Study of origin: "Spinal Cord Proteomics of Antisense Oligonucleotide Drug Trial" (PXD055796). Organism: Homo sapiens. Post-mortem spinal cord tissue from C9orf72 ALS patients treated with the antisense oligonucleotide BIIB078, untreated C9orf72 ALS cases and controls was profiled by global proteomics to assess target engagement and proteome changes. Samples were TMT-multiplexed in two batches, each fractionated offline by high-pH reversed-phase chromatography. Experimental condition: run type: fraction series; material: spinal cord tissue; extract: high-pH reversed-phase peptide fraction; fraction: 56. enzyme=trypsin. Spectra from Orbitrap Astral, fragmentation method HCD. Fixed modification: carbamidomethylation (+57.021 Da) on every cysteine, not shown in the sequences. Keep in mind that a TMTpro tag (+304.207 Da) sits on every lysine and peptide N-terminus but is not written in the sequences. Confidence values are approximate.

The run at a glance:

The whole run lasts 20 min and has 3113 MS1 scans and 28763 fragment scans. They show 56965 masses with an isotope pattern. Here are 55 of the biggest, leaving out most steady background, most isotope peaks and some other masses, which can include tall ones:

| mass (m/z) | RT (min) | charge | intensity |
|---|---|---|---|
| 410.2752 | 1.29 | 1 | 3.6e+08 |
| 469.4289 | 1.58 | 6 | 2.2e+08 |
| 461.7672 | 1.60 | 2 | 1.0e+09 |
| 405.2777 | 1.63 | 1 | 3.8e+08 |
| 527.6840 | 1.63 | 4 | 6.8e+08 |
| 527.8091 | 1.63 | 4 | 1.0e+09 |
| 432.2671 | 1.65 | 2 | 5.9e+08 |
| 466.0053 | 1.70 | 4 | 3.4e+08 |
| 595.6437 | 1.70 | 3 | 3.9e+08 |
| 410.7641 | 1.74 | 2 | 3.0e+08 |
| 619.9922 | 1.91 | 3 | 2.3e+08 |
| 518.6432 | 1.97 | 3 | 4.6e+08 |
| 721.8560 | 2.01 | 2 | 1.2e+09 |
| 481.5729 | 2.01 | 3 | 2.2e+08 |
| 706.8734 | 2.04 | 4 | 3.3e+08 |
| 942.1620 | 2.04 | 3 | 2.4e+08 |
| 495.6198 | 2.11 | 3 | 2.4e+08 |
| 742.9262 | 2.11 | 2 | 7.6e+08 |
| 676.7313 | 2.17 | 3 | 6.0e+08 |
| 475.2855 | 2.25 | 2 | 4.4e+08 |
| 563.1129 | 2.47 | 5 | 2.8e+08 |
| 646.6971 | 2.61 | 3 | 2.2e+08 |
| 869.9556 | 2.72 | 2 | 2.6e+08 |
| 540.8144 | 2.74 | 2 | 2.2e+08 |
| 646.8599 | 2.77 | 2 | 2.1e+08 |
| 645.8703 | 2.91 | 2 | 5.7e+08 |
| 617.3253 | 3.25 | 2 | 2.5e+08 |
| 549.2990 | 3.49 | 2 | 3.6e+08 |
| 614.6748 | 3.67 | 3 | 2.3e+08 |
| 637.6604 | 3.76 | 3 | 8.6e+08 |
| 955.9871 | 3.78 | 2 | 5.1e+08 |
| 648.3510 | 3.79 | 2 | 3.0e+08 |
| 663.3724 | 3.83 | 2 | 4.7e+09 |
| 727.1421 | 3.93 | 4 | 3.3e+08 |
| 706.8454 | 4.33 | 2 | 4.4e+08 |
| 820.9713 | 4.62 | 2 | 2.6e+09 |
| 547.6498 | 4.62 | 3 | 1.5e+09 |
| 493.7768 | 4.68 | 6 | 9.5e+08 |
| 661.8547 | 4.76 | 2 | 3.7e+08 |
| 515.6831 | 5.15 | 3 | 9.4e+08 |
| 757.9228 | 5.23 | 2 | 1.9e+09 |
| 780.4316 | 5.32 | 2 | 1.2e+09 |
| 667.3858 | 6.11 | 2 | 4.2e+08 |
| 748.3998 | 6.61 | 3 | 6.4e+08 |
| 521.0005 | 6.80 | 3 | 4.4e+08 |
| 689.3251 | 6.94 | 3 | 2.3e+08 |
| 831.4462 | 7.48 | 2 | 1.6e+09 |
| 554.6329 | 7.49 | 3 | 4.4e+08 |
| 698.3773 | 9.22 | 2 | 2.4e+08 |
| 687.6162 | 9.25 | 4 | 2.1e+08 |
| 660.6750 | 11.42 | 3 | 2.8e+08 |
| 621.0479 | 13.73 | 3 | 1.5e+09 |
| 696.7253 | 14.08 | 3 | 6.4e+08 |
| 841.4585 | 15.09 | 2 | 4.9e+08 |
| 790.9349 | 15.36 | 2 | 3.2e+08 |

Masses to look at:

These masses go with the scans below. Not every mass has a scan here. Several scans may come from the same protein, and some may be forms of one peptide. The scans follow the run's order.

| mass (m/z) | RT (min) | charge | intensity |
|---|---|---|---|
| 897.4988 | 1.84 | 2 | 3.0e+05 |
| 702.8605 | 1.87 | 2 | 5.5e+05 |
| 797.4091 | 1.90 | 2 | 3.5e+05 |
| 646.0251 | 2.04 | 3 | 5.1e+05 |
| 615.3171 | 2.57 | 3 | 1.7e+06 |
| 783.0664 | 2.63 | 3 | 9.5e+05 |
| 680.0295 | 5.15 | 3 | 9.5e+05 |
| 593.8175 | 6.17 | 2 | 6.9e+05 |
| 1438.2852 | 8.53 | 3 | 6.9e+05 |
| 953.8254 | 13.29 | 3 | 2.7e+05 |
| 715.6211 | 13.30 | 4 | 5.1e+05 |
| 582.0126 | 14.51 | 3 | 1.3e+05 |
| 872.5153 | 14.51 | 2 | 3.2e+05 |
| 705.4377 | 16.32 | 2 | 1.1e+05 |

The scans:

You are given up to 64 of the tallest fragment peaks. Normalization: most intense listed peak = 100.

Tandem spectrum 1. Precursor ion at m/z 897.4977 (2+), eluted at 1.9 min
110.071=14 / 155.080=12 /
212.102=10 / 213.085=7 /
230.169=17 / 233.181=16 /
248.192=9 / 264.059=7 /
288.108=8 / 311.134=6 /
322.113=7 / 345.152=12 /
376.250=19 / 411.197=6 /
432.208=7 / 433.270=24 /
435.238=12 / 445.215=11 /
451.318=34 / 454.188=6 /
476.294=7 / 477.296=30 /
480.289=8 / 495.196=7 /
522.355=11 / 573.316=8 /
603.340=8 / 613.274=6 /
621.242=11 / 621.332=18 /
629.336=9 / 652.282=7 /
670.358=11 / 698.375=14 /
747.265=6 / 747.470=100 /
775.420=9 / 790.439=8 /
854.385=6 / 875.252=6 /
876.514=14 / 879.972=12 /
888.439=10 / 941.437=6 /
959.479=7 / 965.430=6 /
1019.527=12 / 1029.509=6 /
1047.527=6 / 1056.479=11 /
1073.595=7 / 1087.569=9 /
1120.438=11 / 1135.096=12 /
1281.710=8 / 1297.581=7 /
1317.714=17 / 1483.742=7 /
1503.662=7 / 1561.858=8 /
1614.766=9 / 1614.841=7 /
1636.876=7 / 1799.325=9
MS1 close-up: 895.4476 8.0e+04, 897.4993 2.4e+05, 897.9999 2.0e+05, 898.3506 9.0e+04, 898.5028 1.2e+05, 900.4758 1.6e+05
Annotated peaks: y1 +K (451.318), y2 +A (522.355), y4 +PQ (747.470), y5 +E (876.514), y9 (1317.714), b1 +A (376.250), b2 +T (477.296), b5 +PES (790.439), b7 +QE (1047.527), y7-H2O (1073.595), b7-H2O (1029.509), a7 (1019.527)
Likeliest peptide: ATPESQEPQAK, probability 0.99
Source protein: MARCKS-related protein (MARCKSL1, P49006)

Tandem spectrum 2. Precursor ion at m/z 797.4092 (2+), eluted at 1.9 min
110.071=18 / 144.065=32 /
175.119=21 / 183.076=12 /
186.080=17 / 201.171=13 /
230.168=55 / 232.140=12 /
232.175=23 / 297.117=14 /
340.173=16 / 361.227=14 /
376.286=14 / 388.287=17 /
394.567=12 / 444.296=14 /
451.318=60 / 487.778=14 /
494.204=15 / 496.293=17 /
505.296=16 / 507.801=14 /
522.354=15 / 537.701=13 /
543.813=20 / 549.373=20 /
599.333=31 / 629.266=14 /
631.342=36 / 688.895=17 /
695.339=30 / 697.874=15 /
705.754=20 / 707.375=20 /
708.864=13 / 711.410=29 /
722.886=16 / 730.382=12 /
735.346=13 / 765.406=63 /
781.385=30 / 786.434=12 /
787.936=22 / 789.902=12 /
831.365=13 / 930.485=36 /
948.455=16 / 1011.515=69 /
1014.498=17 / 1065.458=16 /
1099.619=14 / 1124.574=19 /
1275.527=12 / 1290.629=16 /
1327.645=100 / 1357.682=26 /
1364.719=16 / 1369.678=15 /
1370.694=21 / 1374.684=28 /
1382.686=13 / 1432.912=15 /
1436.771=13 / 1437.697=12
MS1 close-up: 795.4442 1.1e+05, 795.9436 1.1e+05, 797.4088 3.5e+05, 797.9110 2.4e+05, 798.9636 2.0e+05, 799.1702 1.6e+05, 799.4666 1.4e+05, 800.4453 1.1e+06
Annotated peaks: y1 +K (451.318), y3 +EM (711.410), y6 +DTS (1014.498), b3 +M[Oxidation]QD (695.339), y7-H2O (1124.574), b3-CH4SO (631.342), b6-CH4SO (948.455), p-CH4SO++ (765.406)
Likeliest peptide: M[Oxidation]QDTSEMK, probability 0.90
Source protein: Utrophin (UTRN, P46939)

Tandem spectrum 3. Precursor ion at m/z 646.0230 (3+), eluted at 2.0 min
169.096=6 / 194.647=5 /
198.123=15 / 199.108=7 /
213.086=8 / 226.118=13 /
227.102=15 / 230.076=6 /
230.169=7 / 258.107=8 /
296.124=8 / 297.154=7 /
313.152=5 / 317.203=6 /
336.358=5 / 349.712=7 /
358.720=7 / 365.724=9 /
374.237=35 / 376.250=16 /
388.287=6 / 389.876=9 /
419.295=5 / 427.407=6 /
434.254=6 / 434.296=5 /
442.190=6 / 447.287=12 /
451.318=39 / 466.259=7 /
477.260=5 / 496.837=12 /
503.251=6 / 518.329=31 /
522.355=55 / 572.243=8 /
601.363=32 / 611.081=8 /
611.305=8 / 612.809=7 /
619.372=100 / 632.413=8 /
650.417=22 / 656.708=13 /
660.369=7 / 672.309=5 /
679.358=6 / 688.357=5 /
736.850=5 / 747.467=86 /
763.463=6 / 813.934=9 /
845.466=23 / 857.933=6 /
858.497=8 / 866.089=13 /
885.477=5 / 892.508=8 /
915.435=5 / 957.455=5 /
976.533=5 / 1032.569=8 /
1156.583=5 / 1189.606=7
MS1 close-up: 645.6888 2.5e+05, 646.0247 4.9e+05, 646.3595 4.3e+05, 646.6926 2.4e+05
Against scan 1, the neutral mass is about 142.07 Da heavier. Recurring here: that scan's b1, y1, y2 and y4. Moved by the same mass: scan 1's b2 to 619.372 (b4 here), b7 to 1189.606 (b9 here).
Annotated peaks: y1 +K (451.318), y2 +A (522.355), y3 +Q (650.417), y4 +P (747.467), y4++ (374.237), b1 +A (376.250), b2 +A (447.287), b3 +A (518.329), b4 +T (619.372), b6 +PE (845.466), b9 +SQE (1189.606), y1-NH3 (434.296), y4-NH3++ (365.724), y5-H2O (858.497), b4-H2O (601.363), a2 (419.295), internal PQ-CO (198.123), internal TP (199.108), internal PQ (226.118), internal PE (227.102), internal QE (258.107), internal PQA (297.154), internal PESQ (442.190)
Likeliest peptide: AAATPESQEPQAK, probability 0.99
Source protein: MARCKS-related protein (MARCKSL1, P49006)

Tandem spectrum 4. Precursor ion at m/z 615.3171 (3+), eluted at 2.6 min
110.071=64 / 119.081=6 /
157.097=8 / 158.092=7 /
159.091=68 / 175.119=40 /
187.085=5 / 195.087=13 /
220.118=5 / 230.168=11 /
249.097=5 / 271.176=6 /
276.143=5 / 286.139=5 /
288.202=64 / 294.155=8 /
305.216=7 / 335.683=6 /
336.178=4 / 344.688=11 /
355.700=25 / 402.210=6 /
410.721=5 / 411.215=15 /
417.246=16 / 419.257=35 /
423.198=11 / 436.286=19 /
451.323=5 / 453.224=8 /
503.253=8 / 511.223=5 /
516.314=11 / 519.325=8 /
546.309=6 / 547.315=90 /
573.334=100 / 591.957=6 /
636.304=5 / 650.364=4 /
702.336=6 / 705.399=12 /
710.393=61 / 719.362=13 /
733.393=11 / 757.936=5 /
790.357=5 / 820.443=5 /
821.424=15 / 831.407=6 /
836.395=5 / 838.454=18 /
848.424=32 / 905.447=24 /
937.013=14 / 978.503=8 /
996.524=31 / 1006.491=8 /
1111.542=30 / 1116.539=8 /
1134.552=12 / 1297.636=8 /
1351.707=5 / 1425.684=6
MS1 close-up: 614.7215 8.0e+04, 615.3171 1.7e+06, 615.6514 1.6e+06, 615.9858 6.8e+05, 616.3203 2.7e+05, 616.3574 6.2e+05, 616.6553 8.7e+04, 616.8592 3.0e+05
Annotated peaks: y1 +R (175.119), y2 +L (288.202), y3 +E (417.246), y4 +V (516.314), y5 +G (573.334), y6 +H (710.393), y6++ (355.700), y7 +Q (838.454), y9 +GT (996.524), y10 +D (1111.542), y11 +W (1297.636), y12 +Q (1425.684), b1 +N (419.257), b2 +Q (547.315), b3 +W (733.393), b4 +D (848.424), b5 +G (905.447), b6 +T (1006.491), b7 +Q (1134.552), b8++ +H (636.304), y1-NH3 (158.092), y2-NH3 (271.176), y7-H2O (820.443), y7-NH3 (821.424), y7-H2O++ (410.721), y7-NH3++ (411.215), y9-H2O (978.503), b7-H2O (1116.539), a2 (519.325), a3 (705.399), internal GV (157.097), internal HG (195.087), internal GVE (286.139), internal HGV (294.155), internal HGVE (423.198), imm H (110.071), imm W (159.091), intact tag (305.216)
Likeliest peptide: NQWDGTQHGVELR, probability 0.99
Source protein: Utrophin (UTRN, P46939)

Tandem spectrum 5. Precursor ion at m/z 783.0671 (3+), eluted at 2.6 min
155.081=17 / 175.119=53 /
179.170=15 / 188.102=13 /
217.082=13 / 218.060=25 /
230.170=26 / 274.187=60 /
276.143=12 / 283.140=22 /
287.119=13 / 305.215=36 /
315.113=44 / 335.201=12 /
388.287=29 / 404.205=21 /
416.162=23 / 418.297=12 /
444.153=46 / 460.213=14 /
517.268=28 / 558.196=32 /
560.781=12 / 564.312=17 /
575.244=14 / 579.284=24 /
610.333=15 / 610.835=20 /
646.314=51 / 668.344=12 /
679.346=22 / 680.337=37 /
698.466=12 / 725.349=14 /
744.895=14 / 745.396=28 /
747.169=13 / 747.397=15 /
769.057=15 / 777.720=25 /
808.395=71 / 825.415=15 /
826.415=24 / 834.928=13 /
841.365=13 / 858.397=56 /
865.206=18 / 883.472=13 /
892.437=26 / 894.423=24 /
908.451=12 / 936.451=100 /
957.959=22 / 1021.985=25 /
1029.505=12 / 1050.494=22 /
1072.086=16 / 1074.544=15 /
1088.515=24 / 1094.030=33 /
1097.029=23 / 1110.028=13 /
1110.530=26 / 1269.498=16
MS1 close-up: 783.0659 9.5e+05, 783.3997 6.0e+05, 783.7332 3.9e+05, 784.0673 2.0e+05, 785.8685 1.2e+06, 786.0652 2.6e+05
Annotated peaks: y1 +R (175.119), y2 +V (274.187), y4 +NE (517.268), y5 +E (646.314), y7 +PD (858.397), y11++ (834.928), y12++ +D (892.437), y13++ +M (957.959), b2 +QM (564.312), b3 +D (679.346), b5 +QS (894.423), b7++ +YK (745.396), y7-NH3 (841.365), y11-NH3++ (826.415), intact tag (305.215)
Likeliest peptide: QMDQSYKPDENEVR, probability 0.99
Source protein: Bifunctional purine biosynthesis protein ATIC (ATIC, P31939)

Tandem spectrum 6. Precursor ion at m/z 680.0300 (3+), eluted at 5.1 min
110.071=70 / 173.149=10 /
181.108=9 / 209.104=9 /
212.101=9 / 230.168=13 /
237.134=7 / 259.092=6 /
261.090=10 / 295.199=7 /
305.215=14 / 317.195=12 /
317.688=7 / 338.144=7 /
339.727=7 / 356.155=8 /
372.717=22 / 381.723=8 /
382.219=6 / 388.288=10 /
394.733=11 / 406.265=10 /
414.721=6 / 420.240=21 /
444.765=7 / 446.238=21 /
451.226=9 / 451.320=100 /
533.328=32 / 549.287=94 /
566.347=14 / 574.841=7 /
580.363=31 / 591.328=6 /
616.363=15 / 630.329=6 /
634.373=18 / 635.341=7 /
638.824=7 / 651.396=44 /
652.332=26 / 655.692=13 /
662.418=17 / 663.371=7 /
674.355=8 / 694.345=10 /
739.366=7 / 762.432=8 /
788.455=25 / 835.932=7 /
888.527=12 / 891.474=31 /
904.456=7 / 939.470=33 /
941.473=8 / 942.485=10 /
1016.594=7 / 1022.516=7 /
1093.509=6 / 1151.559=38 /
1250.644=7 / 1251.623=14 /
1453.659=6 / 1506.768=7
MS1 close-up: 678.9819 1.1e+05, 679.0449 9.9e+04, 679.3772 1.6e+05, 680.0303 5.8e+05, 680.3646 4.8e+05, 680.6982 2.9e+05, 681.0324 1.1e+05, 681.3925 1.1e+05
Annotated peaks: y1 +K (451.320), y2 +E (580.363), y3 +A (651.396), y4 +H (788.455), y4++ (394.733), y8++ (638.824), b1 +D (420.240), b2 +L (533.328), b3 +T (634.373), b4 +Q (762.432), b5 +E (891.474), b6 +M (1022.516), b7 +E (1151.559), b9++ +VH (694.345), y3-H2O++ (317.195), y3-NH3++ (317.688), b3-H2O (616.363), p-NH3+++ (674.355), internal HA-CO (181.108), internal HA (209.104), internal VH (237.134), internal EM (261.090), internal HAE (338.144), imm H (110.071), intact tag (305.215)
Likeliest peptide: DLTQEMEVHAEK, probability 0.99
Source protein: Utrophin (UTRN, P46939)

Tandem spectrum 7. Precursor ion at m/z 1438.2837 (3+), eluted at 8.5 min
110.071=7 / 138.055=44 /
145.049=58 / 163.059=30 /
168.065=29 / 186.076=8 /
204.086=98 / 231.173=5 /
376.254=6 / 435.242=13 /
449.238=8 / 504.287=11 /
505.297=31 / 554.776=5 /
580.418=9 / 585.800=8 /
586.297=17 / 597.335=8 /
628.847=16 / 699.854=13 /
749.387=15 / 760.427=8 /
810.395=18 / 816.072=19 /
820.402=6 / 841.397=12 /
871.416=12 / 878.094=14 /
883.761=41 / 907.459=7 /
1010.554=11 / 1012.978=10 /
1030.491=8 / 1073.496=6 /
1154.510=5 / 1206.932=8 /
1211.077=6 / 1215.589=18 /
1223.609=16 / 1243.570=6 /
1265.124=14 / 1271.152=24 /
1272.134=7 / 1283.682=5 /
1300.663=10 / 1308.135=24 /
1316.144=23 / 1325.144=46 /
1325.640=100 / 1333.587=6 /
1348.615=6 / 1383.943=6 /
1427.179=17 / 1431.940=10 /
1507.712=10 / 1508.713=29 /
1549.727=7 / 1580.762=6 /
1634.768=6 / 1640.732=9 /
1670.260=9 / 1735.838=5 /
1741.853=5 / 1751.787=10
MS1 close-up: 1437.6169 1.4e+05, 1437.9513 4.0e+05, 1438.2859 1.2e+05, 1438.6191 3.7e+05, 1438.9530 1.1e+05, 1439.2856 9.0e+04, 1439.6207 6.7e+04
Annotated peaks: y7 (820.402), y13 (1549.727), b1 +A (376.254), b2 +E (505.297), b5 +PGT (760.427), b6++ +H (449.238), b7 +L (1010.554), b8++ +C (585.800), b9 +I (1283.682), b10++ +D (699.854), b11++ +V (749.387), b13 +ED (1741.853), b13++ (871.416), y9-H2O (1030.491), HexNAc fragment oxonium (138.055), HexNAc-2H2O oxonium (168.065), HexNAc-H2O oxonium (186.076), HexNAc oxonium (204.086), Y0+++ (816.072), Y1+++ (883.761), Y0++ (1223.609), Y1++ (1325.144), Y3++ (1507.712), imm H (110.071), b8++ isotope (586.297), Y1++ isotope (1325.640)
Likeliest peptide: AEPGTHLCIDVEDAMN[Glycan:HexNAc2Hex9]ITR via the M+2 peak, probability 0.90
Source protein: Osteopetrosis-associated transmembrane protein 1 (OSTM1, Q86WC4)

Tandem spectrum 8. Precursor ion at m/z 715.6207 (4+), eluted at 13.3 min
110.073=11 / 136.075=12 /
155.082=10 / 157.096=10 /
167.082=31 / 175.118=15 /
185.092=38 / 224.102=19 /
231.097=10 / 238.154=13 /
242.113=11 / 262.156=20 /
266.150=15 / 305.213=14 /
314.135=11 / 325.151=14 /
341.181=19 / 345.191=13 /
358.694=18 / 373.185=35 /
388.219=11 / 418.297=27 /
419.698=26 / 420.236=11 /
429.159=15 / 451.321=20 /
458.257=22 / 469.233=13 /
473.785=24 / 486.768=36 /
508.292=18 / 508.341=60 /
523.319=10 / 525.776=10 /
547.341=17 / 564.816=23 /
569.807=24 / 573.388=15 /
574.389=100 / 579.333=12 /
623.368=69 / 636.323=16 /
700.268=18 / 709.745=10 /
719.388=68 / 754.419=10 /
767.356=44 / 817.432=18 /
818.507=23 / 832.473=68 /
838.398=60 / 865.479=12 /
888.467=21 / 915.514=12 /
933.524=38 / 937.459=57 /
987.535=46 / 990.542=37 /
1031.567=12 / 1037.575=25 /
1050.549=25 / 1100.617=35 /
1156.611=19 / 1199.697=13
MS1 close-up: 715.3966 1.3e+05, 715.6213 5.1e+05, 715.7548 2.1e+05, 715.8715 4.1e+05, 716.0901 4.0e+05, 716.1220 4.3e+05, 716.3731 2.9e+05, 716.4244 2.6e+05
Annotated peaks: y1 +K (451.321), y2 +G (508.341), y3 +D (623.368), y4 +M (754.419), y7 +PSV (1037.575), b1 +D (420.236), b3 +SE (636.323), b4 +M (767.356), b5 +A (838.398), b6 +V (937.459), b7 +I (1050.549), intact tag (305.213)
Likeliest peptide: DSEMAVIVQDTETVPSVMDGK, probability 0.99
Source protein: Phospholipase D1 (PLD1, Q13393)

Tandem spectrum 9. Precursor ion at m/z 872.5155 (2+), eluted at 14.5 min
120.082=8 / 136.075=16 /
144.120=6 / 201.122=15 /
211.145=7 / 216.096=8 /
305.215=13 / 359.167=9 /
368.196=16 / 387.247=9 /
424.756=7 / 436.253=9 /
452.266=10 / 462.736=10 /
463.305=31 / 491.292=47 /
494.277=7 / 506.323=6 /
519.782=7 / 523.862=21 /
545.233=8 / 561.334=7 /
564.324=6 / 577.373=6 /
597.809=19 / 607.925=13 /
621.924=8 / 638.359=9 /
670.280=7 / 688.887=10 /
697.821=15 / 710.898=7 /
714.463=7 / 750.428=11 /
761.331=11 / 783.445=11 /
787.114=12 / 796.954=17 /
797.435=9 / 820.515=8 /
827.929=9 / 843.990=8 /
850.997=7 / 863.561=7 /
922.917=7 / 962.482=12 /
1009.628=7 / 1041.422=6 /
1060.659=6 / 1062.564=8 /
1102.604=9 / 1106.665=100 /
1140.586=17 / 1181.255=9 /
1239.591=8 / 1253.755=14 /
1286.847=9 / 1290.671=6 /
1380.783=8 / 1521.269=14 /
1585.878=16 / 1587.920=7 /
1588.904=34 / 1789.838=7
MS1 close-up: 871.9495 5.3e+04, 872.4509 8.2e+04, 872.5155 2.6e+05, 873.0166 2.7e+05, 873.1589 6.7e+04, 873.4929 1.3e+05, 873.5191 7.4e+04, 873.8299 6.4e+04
Annotated peaks: y9 (783.445), y12 +PLL (1106.665), b1 +W (491.292), b2 +F (638.359), imm F (120.082), intact tag (305.215)
Likeliest peptide: WFPLLGAPAGAALR, probability 0.90
Source protein: RAS protein activator like-3 (RASAL3, Q86YV0)

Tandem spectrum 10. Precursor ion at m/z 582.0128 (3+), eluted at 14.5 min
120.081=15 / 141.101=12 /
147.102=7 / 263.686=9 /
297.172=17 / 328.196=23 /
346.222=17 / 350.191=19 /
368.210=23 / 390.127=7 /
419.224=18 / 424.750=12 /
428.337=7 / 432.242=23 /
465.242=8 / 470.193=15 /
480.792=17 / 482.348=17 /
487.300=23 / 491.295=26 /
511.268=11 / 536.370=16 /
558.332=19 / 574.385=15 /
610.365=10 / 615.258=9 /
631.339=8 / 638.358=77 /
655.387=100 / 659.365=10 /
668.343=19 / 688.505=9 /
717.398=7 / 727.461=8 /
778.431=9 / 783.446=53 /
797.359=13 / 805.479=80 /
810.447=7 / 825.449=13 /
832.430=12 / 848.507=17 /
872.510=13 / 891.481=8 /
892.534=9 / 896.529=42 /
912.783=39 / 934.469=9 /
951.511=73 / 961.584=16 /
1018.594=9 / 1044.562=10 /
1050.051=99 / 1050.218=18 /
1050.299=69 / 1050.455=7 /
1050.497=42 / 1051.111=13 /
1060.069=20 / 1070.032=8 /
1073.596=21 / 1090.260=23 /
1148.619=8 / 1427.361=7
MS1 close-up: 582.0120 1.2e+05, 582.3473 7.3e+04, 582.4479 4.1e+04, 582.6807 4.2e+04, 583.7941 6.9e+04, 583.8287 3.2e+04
The same neutral mass as scan 9, at another charge and at about the same time. Recurring here: that scan's b1, b2 and y9.
Annotated peaks: y5 (487.300), y6 +A (558.332), y7 +P (655.387), y7++ (328.196), y9 +GA (783.446), y10 +L (896.529), b1 +W (491.295), b2 +F (638.358), b4 +PL (848.507), b5 +L (961.584), b6 +G (1018.594), b3-H2O (717.398), a2 (610.365), p++ (872.510), imm F (120.081)
Likeliest peptide: WFPLLGAPAGAALR, probability 0.99
Source protein: RAS protein activator like-3 (RASAL3, Q86YV0)

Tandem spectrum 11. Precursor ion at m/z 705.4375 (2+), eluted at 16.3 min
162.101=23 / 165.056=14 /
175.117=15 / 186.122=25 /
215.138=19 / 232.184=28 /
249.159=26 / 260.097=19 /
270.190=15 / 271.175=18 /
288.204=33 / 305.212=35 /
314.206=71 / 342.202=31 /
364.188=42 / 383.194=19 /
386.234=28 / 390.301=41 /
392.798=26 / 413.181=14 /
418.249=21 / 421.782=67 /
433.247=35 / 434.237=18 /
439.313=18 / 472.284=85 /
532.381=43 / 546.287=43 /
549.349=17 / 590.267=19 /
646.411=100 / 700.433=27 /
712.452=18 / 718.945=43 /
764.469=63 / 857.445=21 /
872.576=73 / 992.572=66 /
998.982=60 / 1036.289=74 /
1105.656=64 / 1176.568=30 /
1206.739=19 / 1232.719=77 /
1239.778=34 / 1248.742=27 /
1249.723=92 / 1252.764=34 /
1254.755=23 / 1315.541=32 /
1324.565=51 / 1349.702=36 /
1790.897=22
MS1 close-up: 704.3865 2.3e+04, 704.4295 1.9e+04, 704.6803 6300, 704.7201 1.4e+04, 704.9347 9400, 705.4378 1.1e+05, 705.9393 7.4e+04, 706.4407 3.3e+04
Annotated peaks: y1 +R (175.117), y2 +L (288.204), y6 (764.469), y8 +LD (992.572), b3 +LLD (646.411), b5 +IL (872.576), y2-H2O (270.190), y2-NH3 (271.175), y3-NH3 (434.237), a1 (390.301), internal ILS (314.206), internal LDI (342.202), internal LSY (364.188), intact tag (305.212)
Likeliest peptide: LLDILSYLR, probability 0.98
Source protein: Mitochondrial ribonuclease P catalytic subunit (PRORP, O15091)

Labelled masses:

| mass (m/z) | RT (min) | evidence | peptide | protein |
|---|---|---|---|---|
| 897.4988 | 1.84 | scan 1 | ATPESQEPQAK | MARCKSL1 |
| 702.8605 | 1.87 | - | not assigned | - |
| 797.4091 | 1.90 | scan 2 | M[Oxidation]QDTSEMK | UTRN |
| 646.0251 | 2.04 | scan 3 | AAATPESQEPQAK | MARCKSL1 |
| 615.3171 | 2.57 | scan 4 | NQWDGTQHGVELR | UTRN |
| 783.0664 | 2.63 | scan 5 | QMDQSYKPDENEVR | ATIC |
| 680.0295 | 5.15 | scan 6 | DLTQEMEVHAEK | UTRN |
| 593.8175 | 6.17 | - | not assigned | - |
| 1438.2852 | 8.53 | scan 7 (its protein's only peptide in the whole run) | AEPGTHLCIDVEDAMN[Glycan:HexNAc2Hex9]ITR via the M+2 peak | OSTM1 (rests on one peptide) |
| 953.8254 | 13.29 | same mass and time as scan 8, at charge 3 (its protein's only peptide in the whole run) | DSEMAVIVQDTETVPSVMDGK | PLD1 (rests on one peptide) |
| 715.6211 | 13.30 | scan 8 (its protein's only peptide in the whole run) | DSEMAVIVQDTETVPSVMDGK | PLD1 (rests on one peptide) |
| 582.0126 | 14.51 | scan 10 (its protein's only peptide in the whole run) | WFPLLGAPAGAALR | RASAL3 (rests on one peptide) |
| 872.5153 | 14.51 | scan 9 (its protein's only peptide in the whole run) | WFPLLGAPAGAALR | RASAL3 (rests on one peptide) |
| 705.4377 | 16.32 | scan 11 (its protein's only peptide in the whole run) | LLDILSYLR | PRORP (rests on one peptide) |

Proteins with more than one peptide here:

- Scans 1 and 3: 2 peptides of MARCKS-related protein (MARCKSL1, P49006). These scans cover residues 145-157 of its 195 residues.
- Scans 2, 4 and 6: 3 peptides of Utrophin (UTRN, P46939). These scans cover residues 721-728, 2124-2135 and 2315-2327 of its 3433 residues.